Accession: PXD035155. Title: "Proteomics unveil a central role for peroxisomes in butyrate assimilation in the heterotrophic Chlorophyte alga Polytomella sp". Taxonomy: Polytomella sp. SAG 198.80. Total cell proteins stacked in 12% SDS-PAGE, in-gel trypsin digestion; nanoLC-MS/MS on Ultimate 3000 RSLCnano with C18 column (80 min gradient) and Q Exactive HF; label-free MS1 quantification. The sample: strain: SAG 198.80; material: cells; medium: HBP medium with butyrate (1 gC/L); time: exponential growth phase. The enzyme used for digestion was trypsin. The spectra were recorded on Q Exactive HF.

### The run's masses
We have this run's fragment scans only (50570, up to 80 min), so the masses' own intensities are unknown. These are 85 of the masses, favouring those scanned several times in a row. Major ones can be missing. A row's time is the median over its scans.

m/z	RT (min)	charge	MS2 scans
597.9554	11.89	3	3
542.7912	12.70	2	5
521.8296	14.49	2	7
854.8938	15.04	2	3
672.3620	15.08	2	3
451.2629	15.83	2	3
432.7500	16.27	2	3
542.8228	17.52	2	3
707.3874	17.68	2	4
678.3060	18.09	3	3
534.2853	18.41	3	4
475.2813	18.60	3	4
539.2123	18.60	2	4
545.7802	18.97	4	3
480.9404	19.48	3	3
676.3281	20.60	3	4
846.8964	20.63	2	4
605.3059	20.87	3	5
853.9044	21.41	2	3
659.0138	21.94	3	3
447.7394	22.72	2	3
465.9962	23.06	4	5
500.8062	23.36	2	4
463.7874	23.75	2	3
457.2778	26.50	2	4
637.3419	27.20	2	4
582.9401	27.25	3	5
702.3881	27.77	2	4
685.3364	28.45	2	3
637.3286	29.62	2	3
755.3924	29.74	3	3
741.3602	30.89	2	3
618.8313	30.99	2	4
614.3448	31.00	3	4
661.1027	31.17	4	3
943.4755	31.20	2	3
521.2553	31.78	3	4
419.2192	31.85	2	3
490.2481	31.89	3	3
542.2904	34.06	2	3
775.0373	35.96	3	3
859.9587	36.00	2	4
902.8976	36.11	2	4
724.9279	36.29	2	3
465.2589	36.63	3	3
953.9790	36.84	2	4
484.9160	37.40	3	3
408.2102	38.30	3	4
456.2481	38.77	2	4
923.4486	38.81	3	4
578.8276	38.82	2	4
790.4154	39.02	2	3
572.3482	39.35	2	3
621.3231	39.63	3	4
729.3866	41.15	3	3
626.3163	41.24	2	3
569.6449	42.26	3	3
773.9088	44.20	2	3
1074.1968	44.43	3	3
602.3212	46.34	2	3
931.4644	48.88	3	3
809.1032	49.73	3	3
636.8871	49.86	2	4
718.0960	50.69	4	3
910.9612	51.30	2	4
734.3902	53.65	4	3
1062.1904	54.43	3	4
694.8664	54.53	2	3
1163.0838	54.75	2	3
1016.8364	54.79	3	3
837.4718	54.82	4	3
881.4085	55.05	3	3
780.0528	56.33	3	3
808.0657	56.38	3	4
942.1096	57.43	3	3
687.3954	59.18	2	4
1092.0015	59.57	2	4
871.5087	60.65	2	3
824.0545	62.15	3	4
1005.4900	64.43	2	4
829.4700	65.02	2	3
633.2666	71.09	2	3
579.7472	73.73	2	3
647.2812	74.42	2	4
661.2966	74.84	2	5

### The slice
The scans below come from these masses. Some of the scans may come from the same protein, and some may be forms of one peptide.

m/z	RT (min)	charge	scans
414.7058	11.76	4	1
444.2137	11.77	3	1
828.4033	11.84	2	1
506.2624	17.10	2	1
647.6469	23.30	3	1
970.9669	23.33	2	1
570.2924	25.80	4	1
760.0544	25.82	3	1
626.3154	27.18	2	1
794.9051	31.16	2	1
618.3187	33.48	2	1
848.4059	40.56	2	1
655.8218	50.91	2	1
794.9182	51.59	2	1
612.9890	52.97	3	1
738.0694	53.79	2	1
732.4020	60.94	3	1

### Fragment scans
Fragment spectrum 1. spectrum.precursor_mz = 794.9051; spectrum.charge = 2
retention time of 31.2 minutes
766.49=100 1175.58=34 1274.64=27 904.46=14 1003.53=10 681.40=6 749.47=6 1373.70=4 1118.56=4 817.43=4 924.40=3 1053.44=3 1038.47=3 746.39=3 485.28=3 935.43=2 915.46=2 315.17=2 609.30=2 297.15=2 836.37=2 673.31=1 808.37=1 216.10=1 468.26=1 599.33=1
Fragment matches: y5 (485.28) | y6 +N (599.33) | y7 +F (746.39) | y8 +A (817.43) | y9 +S (904.46) | y10 +V (1003.53) | y11 +D (1118.56) | y12 +G (1175.58) | y13 +V (1274.64) | b2 +NT (216.10) | b3 +V (315.17) | y5-NH3 (468.26) | b3-H2O (297.15)
Suggested sequence: NTVVGDVSAFNPGGVR (firm)
Source protein: Serine hydroxymethyltransferase (PPAR00522_LOCUS6047, A0A7S0YGU1, Polytomella parva)

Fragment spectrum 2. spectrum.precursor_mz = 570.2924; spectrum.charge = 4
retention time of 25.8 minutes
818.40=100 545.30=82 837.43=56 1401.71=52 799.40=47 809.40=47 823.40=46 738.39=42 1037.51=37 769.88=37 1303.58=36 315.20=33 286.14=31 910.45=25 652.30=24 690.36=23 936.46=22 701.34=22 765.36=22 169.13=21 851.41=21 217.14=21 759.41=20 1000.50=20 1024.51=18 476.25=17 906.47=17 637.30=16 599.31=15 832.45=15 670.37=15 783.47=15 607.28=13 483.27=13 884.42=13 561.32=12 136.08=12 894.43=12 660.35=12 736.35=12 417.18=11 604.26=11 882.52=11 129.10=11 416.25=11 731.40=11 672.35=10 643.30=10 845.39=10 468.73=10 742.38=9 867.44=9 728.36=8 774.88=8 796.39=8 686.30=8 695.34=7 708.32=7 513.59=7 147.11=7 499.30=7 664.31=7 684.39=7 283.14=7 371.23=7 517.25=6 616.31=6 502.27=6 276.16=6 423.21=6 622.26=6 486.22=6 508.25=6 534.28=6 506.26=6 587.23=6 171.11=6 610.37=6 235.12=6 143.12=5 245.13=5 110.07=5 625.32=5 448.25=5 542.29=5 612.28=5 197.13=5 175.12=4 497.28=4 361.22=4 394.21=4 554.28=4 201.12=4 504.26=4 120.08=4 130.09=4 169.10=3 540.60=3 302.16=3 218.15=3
Fragment matches: y1 +K (147.11) | y2 +A (218.15) | y3 +P (315.20) | y4 +T (416.25) | y6 +YY (742.38) | y7 +G (799.40) | y8 +H (936.46) | y8 2+ (468.73) | y9 +T (1037.51) | y13 (1401.71) | y13 2+ (701.34) | y14 2+ +H (769.88) | y14 3+ (513.59) | y15 2+ +P (818.40) | b2 +IM (245.13) | b3 +G (302.16) | y1-H2O (129.10) | y1-NH3 (130.09) | y2-NH3 (201.12) | y15-H2O 2+ (809.40) | a2 (217.14) | int GLD (286.14) | int MGLD (417.18) | int PHGGH (486.22) | imm(H) (110.07) | imm(Y) (136.08)
Suggested sequence: IMGLDLPHGGHLTHGYYTPAK (firm)
Source protein: Serine hydroxymethyltransferase (PPAR00522_LOCUS6047, A0A7S0YGU1, Polytomella parva)

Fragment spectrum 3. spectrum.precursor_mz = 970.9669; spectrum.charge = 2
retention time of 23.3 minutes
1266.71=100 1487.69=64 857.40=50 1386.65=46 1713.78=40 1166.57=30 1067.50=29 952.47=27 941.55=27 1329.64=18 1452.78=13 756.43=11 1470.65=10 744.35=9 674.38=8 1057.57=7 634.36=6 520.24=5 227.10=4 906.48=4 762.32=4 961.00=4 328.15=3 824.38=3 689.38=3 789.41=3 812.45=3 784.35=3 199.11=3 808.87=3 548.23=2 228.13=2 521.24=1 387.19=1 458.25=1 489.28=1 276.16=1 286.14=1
Fragment matches: y2 +EK (276.16) | y5 +RLE (674.38) | y6 +D (789.41) | y7 +Y (952.47) | y8 +D (1067.50) | y9 +V (1166.57) | y10 +Y (1329.64) | y11 +G (1386.65) | y12 +T (1487.69) | y12 2+ (744.35) | y13 2+ +E (808.87) | y14 +P (1713.78) | y14 2+ (857.40) | b2 +LN (228.13) | y3-H2O (387.19) | y12-NH3 (1470.65) | b14-H2O 2+ (824.38) | int PE-CO (199.11) | int PE (227.10) | int PET (328.15) | int PETGY (548.23)
Suggested sequence: LNPETGYVDYDRLEEK (firm)
Source protein: Serine hydroxymethyltransferase (PPAR00522_LOCUS6047, A0A7S0YGU1, Polytomella parva)

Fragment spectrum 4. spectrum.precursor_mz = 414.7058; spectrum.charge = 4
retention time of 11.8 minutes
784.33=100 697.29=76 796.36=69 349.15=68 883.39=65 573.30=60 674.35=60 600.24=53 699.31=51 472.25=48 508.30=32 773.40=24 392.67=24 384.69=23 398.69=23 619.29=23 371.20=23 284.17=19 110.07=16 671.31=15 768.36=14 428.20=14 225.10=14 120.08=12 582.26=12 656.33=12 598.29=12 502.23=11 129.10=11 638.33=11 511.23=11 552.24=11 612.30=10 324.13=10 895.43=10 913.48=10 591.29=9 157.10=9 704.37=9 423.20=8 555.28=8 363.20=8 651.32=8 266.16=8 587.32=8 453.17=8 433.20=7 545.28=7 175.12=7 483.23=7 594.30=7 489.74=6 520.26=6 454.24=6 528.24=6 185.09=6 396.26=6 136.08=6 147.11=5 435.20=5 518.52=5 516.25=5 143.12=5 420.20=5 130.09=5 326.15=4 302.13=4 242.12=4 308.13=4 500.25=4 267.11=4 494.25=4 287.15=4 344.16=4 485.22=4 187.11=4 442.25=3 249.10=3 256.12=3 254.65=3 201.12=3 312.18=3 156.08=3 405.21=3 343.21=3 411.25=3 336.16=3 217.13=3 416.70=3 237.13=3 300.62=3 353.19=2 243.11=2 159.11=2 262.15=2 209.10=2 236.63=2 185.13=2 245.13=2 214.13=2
Fragment matches: y1 +K (147.11) | y2 +H (284.17) | y3 +S (371.20) | y4 +T (472.25) | y4 2+ (236.63) | y5 +T (573.30) | y5 2+ (287.15) | y6 +T (674.35) | b2 +SP (185.09) | b7 (784.33) | b7 2+ (392.67) | b8 +V (883.39) | y1-H2O (129.10) | y1-NH3 (130.09) | y2-H2O (266.16) | y3-H2O (353.19) | y4-H2O (454.24) | y5-H2O (555.28) | y6-H2O (656.33) | b6-H2O 2+ (326.15) | a2 (157.10) | int HAD (324.13) | int HADV (423.20) | int EHAD (453.17) | int PFEH (511.23) | int PFEHA (582.26) | int PFEHAD (697.29) | imm(H) (110.07) | imm(F) (120.08)
Suggested sequence: SPFEHADVVTTTSHK (firm)
Source protein: Serine hydroxymethyltransferase (PPAR00522_LOCUS6047, A0A7S0YGU1, Polytomella parva)

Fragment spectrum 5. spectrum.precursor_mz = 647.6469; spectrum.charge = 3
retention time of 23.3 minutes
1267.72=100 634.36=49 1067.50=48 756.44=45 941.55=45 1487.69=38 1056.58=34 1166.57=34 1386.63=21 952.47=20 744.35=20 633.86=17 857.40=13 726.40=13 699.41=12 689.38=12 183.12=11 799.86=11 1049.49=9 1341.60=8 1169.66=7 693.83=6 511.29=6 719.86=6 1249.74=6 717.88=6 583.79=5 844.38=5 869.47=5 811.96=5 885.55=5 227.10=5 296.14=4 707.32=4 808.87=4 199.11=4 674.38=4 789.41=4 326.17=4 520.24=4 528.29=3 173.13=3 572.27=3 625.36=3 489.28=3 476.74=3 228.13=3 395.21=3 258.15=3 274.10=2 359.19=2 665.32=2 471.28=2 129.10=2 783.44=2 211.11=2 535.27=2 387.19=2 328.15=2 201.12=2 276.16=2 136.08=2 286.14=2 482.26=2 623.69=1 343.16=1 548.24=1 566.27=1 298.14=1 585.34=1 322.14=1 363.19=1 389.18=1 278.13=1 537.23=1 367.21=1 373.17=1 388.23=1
The same neutral mass as scan 3, in a different charge state and at about the same time. Shared peaks include that scan's y7, y8, y9, y11, y12, y12 2+, y13 2+ and y14 2+.
Fragment matches: y2 +EK (276.16) | y5 +RLE (674.38) | y6 +D (789.41) | y6 2+ (395.21) | y7 +Y (952.47) | y7 2+ (476.74) | y8 +D (1067.50) | y9 +V (1166.57) | y9 2+ (583.79) | y10 2+ +Y (665.32) | y11 +G (1386.63) | y11 2+ (693.83) | y12 +T (1487.69) | y12 2+ (744.35) | y13 2+ +E (808.87) | y14 2+ +P (857.40) | b2 +LN (228.13) | y1-H2O (129.10) | y2-H2O (258.15) | y3-H2O (387.19) | y8-H2O (1049.49) | y13-H2O 2+ (799.86) | b2-NH3 (211.11) | int TGY (322.14) | int PET (328.15) | int PETGY (548.24) | imm(Y) (136.08)
Suggested sequence: LNPETGYVDYDRLEEK (firm)
Source protein: Serine hydroxymethyltransferase (PPAR00522_LOCUS6047, A0A7S0YGU1, Polytomella parva)
Likely interfering peptide: VTDGLGQPIDGKGPLTNVR, 3+, precursor 646.35. Ions: b2 (201.12) | b4 (373.17) | y4 (489.28) | y6 (699.41) | y7 (756.44) | y9 (941.55) | y10 (1056.58) | y11 (1169.66)

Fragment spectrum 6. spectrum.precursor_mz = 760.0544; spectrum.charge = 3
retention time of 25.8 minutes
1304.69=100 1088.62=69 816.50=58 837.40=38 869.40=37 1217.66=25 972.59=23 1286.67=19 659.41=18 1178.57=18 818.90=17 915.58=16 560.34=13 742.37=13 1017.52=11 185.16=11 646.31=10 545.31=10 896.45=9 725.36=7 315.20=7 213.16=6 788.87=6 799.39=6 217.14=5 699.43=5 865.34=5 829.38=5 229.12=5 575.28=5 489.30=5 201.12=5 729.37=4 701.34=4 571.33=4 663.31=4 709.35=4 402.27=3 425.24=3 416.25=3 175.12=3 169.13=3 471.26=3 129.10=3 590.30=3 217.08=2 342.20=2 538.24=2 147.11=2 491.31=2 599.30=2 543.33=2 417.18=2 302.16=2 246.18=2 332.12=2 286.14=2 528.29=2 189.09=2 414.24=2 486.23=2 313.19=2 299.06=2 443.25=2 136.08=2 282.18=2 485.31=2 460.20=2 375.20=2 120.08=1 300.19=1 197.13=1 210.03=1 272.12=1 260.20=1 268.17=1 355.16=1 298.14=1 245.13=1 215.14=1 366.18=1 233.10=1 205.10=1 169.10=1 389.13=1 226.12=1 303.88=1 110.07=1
The same neutral mass as scan 2, at another charge and at about the same time. The peaks in common include scan 2's b2, b3, y1, y3, y4, y6, y7 and y13 2+.
Fragment matches: y1 +K (147.11) | y3 +PA (315.20) | y4 +T (416.25) | y6 +YY (742.37) | y7 +G (799.39) | y13 2+ (701.34) | y19 2+ (1017.52) | b2 +IM (245.13) | b3 +G (302.16) | y1-H2O (129.10) | y2-NH3 (201.12) | y6-NH3 (725.36) | a2 (217.14) | imm(H) (110.07) | imm(Y) (136.08)
Suggested sequence: IMGLDLPHGGHLTHGYYTPAK (good)
Source protein: Serine hydroxymethyltransferase (PPAR00522_LOCUS6047, A0A7S0YGU1, Polytomella parva)
Likely interfering peptide: DLITTPAEDM[Oxidation]GPQHLAAEAER, 3+, precursor 761.03. Ions: y1 (175.12) | b2 (229.12) | b3 (342.20) | y3 (375.20) | y5 (575.28) | y6 (646.31) | y8 (896.45)

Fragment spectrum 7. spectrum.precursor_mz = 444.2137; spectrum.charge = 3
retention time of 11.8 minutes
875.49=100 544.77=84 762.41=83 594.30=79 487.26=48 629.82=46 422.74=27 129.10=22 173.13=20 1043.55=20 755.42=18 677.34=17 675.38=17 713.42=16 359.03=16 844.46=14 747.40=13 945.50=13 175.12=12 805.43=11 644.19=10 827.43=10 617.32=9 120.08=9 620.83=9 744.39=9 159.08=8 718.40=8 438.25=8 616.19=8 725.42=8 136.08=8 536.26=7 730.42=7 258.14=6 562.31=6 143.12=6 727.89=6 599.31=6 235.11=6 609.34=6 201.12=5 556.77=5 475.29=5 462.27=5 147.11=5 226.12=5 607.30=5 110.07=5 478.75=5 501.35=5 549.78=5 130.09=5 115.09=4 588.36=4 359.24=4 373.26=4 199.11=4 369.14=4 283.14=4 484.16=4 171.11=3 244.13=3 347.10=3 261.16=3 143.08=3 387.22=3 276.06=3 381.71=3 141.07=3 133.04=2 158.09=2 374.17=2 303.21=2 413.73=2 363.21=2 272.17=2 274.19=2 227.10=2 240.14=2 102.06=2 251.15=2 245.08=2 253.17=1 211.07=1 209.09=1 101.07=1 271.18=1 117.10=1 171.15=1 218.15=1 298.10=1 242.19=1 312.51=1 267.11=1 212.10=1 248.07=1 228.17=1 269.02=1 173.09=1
Fragment matches: y1 +K (147.11) | y2 +N (261.16) | y4 +TL (475.29) | y5 +I (588.36) | y6 +H (725.42) | y6 2+ (363.21) | y8 2+ +AC[Carbamidomethyl] (478.75) | y9 2+ +D (536.26) | y1-NH3 (130.09) | y2-NH3 (244.13) | imm(H) (110.07)
Suggested sequence: VC[Carbamidomethyl]DAC[Carbamidomethyl]HITLNK (good)
Source protein: Serine hydroxymethyltransferase (PPAR00522_LOCUS6047, A0A7S0YGU1, Polytomella parva)

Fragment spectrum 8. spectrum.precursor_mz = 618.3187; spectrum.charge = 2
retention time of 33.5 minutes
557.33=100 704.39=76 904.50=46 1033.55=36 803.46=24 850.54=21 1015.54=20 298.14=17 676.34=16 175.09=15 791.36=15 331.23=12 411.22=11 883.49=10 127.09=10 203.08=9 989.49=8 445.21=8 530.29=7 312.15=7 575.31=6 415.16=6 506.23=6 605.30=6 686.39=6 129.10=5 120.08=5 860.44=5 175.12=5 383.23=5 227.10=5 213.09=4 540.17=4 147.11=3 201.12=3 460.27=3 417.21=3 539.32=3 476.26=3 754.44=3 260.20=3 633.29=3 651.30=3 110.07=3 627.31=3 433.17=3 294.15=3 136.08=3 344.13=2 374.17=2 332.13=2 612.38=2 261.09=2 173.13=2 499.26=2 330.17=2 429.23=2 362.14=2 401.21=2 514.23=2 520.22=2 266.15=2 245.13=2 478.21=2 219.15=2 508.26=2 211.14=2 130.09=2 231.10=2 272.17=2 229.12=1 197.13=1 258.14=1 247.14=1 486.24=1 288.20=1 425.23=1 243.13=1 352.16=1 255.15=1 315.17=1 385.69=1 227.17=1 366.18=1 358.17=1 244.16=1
Fragment matches: y1 +K (147.11) | y2 +L (260.20) | y3 +A (331.23) | y4 +E (460.27) | y5 +P (557.33) | y6 +F (704.39) | y7 +V (803.46) | y9 +ET (1033.55) | b2 +AM (203.08) | b3 +E (332.13) | b4 +T (433.17) | y1-H2O (129.10) | y1-NH3 (130.09) | y5-H2O (539.32) | y6-H2O (686.39) | y9-H2O (1015.54) | b5-H2O (514.23) | a2 (175.09) | int TV-CO (173.13) | int TV (201.12) | int ET-H2O (213.09) | int VF-CO (219.15) | int PE (227.10) | int ET (231.10) | int FP (245.13) | int VF (247.14) | int ME (261.09) | int PEA (298.14) | int ETV-H2O (312.15) | int ETV (330.17) | int MET-H2O (344.13) | int MET (362.14) | int FPE (374.17) | int PEAL (411.22) | int FPEA (445.21) | imm(F) (120.08)
Suggested sequence: AMETVFPEALK (firm)
Source protein: Serine hydroxymethyltransferase (PPAR00522_LOCUS6047, A0A7S0YGU1, Polytomella parva)

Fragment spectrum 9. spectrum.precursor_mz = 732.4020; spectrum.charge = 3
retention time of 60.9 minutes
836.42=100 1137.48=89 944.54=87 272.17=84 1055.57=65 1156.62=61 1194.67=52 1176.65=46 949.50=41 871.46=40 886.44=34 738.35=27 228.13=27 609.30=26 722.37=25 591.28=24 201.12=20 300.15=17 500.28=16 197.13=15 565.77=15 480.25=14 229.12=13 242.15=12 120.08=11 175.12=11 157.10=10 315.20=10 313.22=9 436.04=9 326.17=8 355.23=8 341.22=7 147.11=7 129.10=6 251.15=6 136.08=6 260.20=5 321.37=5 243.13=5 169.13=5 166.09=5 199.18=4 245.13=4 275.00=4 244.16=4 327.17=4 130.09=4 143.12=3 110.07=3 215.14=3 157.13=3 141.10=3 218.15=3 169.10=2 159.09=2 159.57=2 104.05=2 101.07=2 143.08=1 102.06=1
Fragment matches: y1 +K (147.11) | y2 +L (260.20) | y10 (944.54) | y12 +HI (1194.67) | b2 +VG (157.10) | b3 +A (228.13) | b4 +L (341.22) | y1-NH3 (130.09) | a2 (129.10) | a4 (313.22) | int GAL (242.15) | int GEL (300.15) | int GALL (355.23) | imm(E) (102.06) | imm(M) (104.05) | imm(H) (110.07)
Suggested sequence: VGALLMVDMAHISGLVAAGELK (good)
Source protein: Serine hydroxymethyltransferase (PPAR00522_LOCUS6047, A0A7S0YGU1, Polytomella parva)

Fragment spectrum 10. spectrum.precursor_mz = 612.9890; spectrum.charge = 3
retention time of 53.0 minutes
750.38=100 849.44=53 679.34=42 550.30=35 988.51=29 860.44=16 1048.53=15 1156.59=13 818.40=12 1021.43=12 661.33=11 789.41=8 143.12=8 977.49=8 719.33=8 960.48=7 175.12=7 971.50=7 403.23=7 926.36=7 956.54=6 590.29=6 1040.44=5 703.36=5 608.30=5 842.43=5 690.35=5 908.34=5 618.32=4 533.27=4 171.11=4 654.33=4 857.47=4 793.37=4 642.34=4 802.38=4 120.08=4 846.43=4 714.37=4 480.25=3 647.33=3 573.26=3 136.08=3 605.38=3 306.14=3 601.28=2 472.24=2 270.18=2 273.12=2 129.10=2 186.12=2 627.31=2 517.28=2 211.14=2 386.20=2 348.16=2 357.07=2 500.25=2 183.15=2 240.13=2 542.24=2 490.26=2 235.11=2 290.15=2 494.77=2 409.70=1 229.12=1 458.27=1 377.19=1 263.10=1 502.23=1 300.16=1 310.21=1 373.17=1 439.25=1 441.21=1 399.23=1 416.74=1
Fragment matches: y1 +R (175.12) | y2 +D (290.15) | y3 +L (403.23) | y4 +F (550.30) | y5 +E (679.34) | y6 +A (750.38) | y7 +V (849.44) | y8 +Q (977.49) | y9 +A (1048.53) | b2 +GL (171.11) | b3 +V (270.18) | b4 +E (399.23) | b6 +KD (642.34) | b7 +F (789.41) | b8 +A (860.44) | b9 +Q (988.51) | y2-NH3 (273.12) | y3-NH3 (386.20) | y4-NH3 (533.27) | y5-H2O (661.33) | y8-NH3 (960.48) | y8-H2O 2+ (480.25) | b8-H2O (842.43) | a2 (143.12) | int VE (229.12) | int DF-CO (235.11) | int DF (263.10) | int VAE (300.16) | int AEF (348.16) | int EKD (373.17) | int VEKD (472.24) | imm(F) (120.08)
Suggested sequence: GLVEKDFAQVAEFLDR (firm)
Source protein: Serine hydroxymethyltransferase (PPAR00522_LOCUS6047, A0A7S0YGU1, Polytomella parva)

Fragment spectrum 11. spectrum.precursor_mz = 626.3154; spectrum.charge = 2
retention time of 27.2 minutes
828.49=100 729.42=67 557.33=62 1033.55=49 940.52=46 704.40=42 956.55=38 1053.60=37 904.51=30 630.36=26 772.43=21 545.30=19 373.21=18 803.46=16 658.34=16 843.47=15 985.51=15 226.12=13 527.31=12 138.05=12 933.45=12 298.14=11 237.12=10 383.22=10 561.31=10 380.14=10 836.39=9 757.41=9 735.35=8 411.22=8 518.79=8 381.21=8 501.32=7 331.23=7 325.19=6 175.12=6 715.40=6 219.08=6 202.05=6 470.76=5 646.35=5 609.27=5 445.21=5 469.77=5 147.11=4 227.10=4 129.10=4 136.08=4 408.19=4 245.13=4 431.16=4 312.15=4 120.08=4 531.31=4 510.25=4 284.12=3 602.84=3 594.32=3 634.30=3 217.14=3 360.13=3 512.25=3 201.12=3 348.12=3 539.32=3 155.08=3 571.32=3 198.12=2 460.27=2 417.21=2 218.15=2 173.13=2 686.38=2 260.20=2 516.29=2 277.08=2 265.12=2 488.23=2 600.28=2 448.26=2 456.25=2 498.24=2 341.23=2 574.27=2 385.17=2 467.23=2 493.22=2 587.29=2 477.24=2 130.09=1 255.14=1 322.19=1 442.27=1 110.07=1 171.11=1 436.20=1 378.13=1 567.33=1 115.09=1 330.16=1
Compared with scan 8, this peptide measures about 15.99 Da heavier. Recurring here: that scan's y1, y2, y3, y4, y5, y6, y7 and y9. Shifted by that mass: scan 8's b2 to 219.08, b3 to 348.12.
Fragment matches: y1 +K (147.11) | y2 +L (260.20) | y3 +A (331.23) | y4 +E (460.27) | y5 +P (557.33) | y6 +F (704.40) | y7 +V (803.46) | y8 +T (904.51) | y9 +E (1033.55) | b2 +AM[Oxidation] (219.08) | b3 +E (348.12) | y1-H2O (129.10) | y1-NH3 (130.09) | y5-H2O (539.32) | y6-H2O (686.38) | b2-CH4SO (155.08) | b3-CH4SO (284.12) | b4-H2O (431.16) | p-CH4SO 2+ (594.32) | int PEA (298.14) | int ETV-H2O (312.15) | int ETV (330.16) | int M[Oxidation]ET (378.13) | int PEAL (411.22) | int FPEA (445.21) | imm(F) (120.08)
Suggested sequence: AM[Oxidation]ETVFPEALK (firm)
Source protein: Serine hydroxymethyltransferase (PPAR00522_LOCUS6047, A0A7S0YGU1, Polytomella parva)

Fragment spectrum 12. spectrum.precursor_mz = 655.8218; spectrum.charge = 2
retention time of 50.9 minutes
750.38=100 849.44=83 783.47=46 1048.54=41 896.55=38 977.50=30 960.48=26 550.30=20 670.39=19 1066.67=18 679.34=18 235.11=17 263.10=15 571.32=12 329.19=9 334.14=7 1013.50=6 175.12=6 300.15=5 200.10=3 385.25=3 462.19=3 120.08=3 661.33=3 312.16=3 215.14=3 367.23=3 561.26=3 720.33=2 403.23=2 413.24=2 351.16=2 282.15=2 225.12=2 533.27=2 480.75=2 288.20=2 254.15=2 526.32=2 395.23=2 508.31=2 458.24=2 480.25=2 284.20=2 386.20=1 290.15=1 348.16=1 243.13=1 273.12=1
Against scan 10, the neutral mass is about 526.32 Da lighter. Recurring here: scan 10's y2, y3, y4, y5, y6, y7, y8 and y9. Shifted by that mass: that scan's b7 to 263.10 (b2 here), b9 to 462.19 (b4 here).
Fragment matches: y1 +R (175.12) | y2 +D (290.15) | y3 +L (403.23) | y4 +F (550.30) | y5 +E (679.34) | y6 +A (750.38) | y7 +V (849.44) | y8 +Q (977.50) | y9 +A (1048.54) | b2 +DF (263.10) | b3 +A (334.14) | b4 +Q (462.19) | b5 +V (561.26) | y2-NH3 (273.12) | y3-NH3 (386.20) | y4-NH3 (533.27) | y5-H2O (661.33) | y8-NH3 (960.48) | y8-H2O 2+ (480.25) | a2 (235.11) | int AQ (200.10) | int AEF (348.16) | imm(F) (120.08)
Suggested sequence: DFAQVAEFLDR (firm)
Source protein: Serine hydroxymethyltransferase (PPAR00522_LOCUS6047, A0A7S0YGU1, Polytomella parva)
Likely interfering peptide: ELGLILVIEPGR, 2+, precursor 654.90. Ions: b2 (243.13) | b3 (300.15) | y3 (329.19) | b4 (413.24) | y4 (458.24) | b5 (526.32) | y5 (571.32) | y6 (670.39) | y7 (783.47) | y8 (896.55) | y10 (1066.67)

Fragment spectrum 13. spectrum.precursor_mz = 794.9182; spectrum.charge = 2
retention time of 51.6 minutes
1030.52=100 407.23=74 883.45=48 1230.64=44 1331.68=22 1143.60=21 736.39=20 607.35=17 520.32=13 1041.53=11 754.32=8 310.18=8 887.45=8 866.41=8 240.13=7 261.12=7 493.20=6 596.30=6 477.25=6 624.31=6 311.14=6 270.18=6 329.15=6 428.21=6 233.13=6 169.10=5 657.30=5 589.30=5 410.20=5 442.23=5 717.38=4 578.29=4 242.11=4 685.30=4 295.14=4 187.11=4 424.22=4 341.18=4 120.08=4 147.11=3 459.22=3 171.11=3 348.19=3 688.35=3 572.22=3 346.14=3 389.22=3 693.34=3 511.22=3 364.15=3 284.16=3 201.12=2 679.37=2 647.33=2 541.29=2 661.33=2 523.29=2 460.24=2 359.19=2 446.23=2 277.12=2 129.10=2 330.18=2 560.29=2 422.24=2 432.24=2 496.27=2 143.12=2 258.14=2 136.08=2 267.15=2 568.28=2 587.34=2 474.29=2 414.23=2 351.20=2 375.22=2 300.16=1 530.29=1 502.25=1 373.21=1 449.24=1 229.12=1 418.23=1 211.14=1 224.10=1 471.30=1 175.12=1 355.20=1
Fragment matches: y1 +K (147.11) | y2 +Y (310.18) | y3 +P (407.23) | y4 +L (520.32) | y5 +S (607.35) | y6 +E (736.39) | y7 +F (883.45) | y7 2+ (442.23) | y8 +F (1030.52) | y9 +I (1143.60) | y10 +S (1230.64) | y11 +T (1331.68) | b2 +VS (187.11) | b3 +A (258.14) | b4 +T (359.19) | b5 +S (446.23) | y1-H2O (129.10) | y3-H2O (389.22) | b2-H2O (169.10) | b3-H2O (240.13) | b4-H2O (341.18) | b5-H2O (428.21) | b6-H2O (541.29) | a5 (418.23) | int SI (201.12) | int LP (211.14) | int PY-CO (233.13) | int PY (261.12) | int FF-CO (267.15) | int FF (295.14) | int SIF-H2O (330.18) | int FES-H2O (346.14) | int SIF (348.19) | int FES (364.15) | int ATSI (373.21) | int TSIF (449.24) | int FFES (511.22) | imm(F) (120.08) | imm(Y) (136.08)
Suggested sequence: VSATSIFFESLPYK (firm)
Source protein: Serine hydroxymethyltransferase (PPAR00522_LOCUS6047, A0A7S0YGU1, Polytomella parva)

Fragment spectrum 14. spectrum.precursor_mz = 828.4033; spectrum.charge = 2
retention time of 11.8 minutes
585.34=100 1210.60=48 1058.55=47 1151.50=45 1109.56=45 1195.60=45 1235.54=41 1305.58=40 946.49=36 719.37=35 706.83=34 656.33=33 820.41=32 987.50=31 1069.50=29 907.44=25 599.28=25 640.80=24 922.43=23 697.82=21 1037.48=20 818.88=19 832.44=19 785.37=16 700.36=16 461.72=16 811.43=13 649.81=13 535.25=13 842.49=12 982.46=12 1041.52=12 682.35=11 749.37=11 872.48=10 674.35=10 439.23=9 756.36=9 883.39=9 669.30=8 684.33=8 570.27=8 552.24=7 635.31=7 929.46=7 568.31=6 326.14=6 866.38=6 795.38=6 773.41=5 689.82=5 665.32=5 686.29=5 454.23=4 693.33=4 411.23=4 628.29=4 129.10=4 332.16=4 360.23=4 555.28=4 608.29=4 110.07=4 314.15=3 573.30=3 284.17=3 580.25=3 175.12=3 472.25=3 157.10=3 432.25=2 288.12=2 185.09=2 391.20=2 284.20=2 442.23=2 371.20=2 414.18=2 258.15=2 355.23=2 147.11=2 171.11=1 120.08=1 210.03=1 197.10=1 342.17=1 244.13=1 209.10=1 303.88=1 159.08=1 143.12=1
Same neutral mass as scan 4, in a different charge state and at about the same time. The peaks in common include scan 4's b2, b8, y1, y2, y3, y4, y5 and y6.
Fragment matches: y1 +K (147.11) | y2 +H (284.17) | y3 +S (371.20) | y4 +T (472.25) | y5 +T (573.30) | y6 +T (674.35) | y7 +V (773.41) | y8 +V (872.48) | y10 +AD (1058.55) | y11 +H (1195.60) | b2 +SP (185.09) | b3 +F (332.16) | b6 +EHA (669.30) | b8 +DV (883.39) | b9 +V (982.46) | y1-H2O (129.10) | y6-H2O (656.33) | y10-NH3 (1041.52) | b3-H2O (314.15) | b5-H2O (580.25) | a2 (157.10) | int TSH (326.14) | imm(H) (110.07) | imm(F) (120.08)
Suggested sequence: SPFEHADVVTTTSHK (firm)
Source protein: Serine hydroxymethyltransferase (PPAR00522_LOCUS6047, A0A7S0YGU1, Polytomella parva)

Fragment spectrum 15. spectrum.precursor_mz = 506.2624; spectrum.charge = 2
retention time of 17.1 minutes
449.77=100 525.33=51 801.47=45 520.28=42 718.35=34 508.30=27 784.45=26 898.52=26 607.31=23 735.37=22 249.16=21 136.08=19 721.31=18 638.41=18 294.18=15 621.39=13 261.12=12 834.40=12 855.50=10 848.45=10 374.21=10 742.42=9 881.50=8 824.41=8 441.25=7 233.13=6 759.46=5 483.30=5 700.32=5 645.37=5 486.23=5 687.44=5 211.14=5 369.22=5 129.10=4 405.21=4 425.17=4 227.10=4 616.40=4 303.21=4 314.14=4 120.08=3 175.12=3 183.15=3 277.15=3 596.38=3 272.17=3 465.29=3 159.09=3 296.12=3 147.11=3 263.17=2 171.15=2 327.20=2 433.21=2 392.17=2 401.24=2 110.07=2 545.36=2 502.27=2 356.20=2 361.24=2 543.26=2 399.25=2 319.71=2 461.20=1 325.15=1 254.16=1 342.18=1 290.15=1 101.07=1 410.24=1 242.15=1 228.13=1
Fragment matches: y1 +K (147.11) | y2 +F (294.18) | y4 +PE (520.28) | y5 +S (607.31) | y6 +Q (735.37) | y7 +L (848.45) | b2 +YL (277.15) | b3 +Q (405.21) | b6 +SPE (718.35) | y1-H2O (129.10) | y4-H2O (502.27) | b6-H2O (700.32) | a2 (249.16) | int SPE-H2O (296.12) | int SPE (314.14) | int SPEF (461.20) | imm(Q) (101.07) | imm(F) (120.08) | imm(Y) (136.08)
Suggested sequence: YLQSPEFK (firm)
Source protein: Serine hydroxymethyltransferase (PPAR00522_LOCUS6047, A0A7S0YGU1, Polytomella parva)

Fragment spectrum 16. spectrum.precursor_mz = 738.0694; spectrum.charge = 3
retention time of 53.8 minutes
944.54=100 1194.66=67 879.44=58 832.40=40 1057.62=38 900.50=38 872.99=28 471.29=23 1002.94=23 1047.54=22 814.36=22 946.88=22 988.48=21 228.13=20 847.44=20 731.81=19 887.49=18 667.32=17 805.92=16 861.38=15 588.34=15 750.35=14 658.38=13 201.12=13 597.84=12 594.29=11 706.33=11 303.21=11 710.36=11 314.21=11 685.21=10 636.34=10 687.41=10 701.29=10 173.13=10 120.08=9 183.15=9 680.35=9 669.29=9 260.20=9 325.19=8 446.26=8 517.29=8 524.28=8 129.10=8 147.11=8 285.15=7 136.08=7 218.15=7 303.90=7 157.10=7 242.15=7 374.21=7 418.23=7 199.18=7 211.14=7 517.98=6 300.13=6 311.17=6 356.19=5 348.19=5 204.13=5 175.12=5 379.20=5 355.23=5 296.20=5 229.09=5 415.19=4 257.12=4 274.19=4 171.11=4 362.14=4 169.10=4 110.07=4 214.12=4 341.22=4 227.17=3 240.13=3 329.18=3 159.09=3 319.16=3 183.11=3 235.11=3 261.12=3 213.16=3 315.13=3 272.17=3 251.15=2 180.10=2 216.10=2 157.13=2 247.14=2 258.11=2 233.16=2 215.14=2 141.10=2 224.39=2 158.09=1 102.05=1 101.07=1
Fragment matches: y1 +K (147.11) | y2 +L (260.20) | y4 +GE (446.26) | y5 +A (517.29) | y6 +A (588.34) | y7 +V (687.41) | y10 +SGL (944.54) | y11 +I (1057.62) | y12 2+ +H (597.84) | y16 2+ (805.92) | y17 2+ +M[Oxidation] (879.44) | b2 +VG (157.10) | b3 +A (228.13) | b4 +L (341.22) | y21-H2O 2+ (1047.54) | a2 (129.10) | int GAL (242.15) | int AGE (258.11) | int GALL (355.23) | int M[Oxidation]VD (362.14) | int LLM[Oxidation] (374.21) | imm(E) (102.05) | imm(H) (110.07)
Suggested sequence: VGALLM[Oxidation]VDMAHISGLVAAGELK via the M+1 peak (good) or VGALLMVDM[Oxidation]AHISGLVAAGELK via the M+1 peak (speculative)
Source protein: Serine hydroxymethyltransferase (PPAR00522_LOCUS6047, A0A7S0YGU1, Polytomella parva)

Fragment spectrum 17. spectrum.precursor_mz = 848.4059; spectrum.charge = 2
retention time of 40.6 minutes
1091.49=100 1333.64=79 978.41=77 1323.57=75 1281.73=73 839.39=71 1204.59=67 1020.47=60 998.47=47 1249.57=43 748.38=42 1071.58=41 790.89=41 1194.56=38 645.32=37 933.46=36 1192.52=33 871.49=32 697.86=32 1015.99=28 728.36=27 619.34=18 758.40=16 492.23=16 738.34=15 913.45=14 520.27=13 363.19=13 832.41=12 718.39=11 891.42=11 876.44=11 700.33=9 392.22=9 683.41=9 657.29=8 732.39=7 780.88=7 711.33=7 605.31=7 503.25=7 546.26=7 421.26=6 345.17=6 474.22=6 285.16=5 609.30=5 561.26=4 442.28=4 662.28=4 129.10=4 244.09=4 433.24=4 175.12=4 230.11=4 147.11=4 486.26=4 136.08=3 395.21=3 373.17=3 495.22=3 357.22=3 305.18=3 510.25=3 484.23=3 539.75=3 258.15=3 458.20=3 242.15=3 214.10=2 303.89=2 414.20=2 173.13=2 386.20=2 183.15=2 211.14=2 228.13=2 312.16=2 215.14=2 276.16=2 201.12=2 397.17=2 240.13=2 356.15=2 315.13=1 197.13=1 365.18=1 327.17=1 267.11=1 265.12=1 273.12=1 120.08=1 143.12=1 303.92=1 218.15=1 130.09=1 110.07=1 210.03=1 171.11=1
Fragment matches: y1 +K (147.11) | y2 +E (276.16) | y3 +S (363.19) | y4 +E (492.23) | y5 +I (605.31) | y6 +L (718.39) | y11 2+ (697.86) | y13 2+ +AD (790.89) | b4 (458.20) | b6 +EI (700.33) | b8 +YD (978.41) | b9 +L (1091.49) | b9 2+ (546.26) | b10 +I (1204.59) | b11 +E (1333.64) | y1-H2O (129.10) | y1-NH3 (130.09) | y2-H2O (258.15) | y3-H2O (345.17) | y4-H2O (474.22) | p-H2O 2+ (839.39) | imm(Y) (136.08)
Suggested sequence: DADREIYDLIESEK (firm)
Source protein: Serine hydroxymethyltransferase (PPAR00522_LOCUS6047, A0A7S0YGU1, Polytomella parva)
Likely interfering peptide: AVNEPISIILPDGTQK, 2+, precursor 847.97. Ions: b2 (171.11) | b3 (285.16) | b4 (414.20) | y4 (433.24) | y6 (645.32) | y7 (758.40) | y8 (871.49) | y12 (1281.73)

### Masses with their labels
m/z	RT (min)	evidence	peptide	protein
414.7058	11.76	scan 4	SPFEHADVVTTTSHK	Serine hydroxymethyltransferase (A0A7S0YGU1)
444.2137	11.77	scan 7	VC[Carbamidomethyl]DAC[Carbamidomethyl]HITLNK	Serine hydroxymethyltransferase (A0A7S0YGU1)
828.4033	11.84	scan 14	SPFEHADVVTTTSHK	Serine hydroxymethyltransferase (A0A7S0YGU1)
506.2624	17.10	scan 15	YLQSPEFK	Serine hydroxymethyltransferase (A0A7S0YGU1)
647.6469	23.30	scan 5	LNPETGYVDYDRLEEK	Serine hydroxymethyltransferase (A0A7S0YGU1)
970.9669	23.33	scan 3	LNPETGYVDYDRLEEK	Serine hydroxymethyltransferase (A0A7S0YGU1)
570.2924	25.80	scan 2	IMGLDLPHGGHLTHGYYTPAK	Serine hydroxymethyltransferase (A0A7S0YGU1)
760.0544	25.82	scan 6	IMGLDLPHGGHLTHGYYTPAK	Serine hydroxymethyltransferase (A0A7S0YGU1)
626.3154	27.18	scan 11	AM[Oxidation]ETVFPEALK	Serine hydroxymethyltransferase (A0A7S0YGU1)
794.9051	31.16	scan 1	NTVVGDVSAFNPGGVR	Serine hydroxymethyltransferase (A0A7S0YGU1)
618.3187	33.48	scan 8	AMETVFPEALK	Serine hydroxymethyltransferase (A0A7S0YGU1)
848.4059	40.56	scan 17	DADREIYDLIESEK	Serine hydroxymethyltransferase (A0A7S0YGU1)
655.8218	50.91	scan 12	DFAQVAEFLDR	Serine hydroxymethyltransferase (A0A7S0YGU1)
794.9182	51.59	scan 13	VSATSIFFESLPYK	Serine hydroxymethyltransferase (A0A7S0YGU1)
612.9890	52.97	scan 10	GLVEKDFAQVAEFLDR	Serine hydroxymethyltransferase (A0A7S0YGU1)
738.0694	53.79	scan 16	VGALLM[Oxidation]VDMAHISGLVAAGELK via the M+1 peak (site uncertain)	Serine hydroxymethyltransferase (A0A7S0YGU1)
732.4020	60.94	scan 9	VGALLMVDMAHISGLVAAGELK	Serine hydroxymethyltransferase (A0A7S0YGU1)

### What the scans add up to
- Scans 1, 2, 3, 4, 5, 6, 7, 8, 9, 10, 11, 12, 13, 14, 15, 16 and 17: 12 peptides of Serine hydroxymethyltransferase (PPAR00522_LOCUS6047, A0A7S0YGU1, Polytomella parva). These scans cover residues 6-16, 20-33, 130-150, 152-181, 213-249, 314-321, 372-398 and 408-423 of its 477 residues.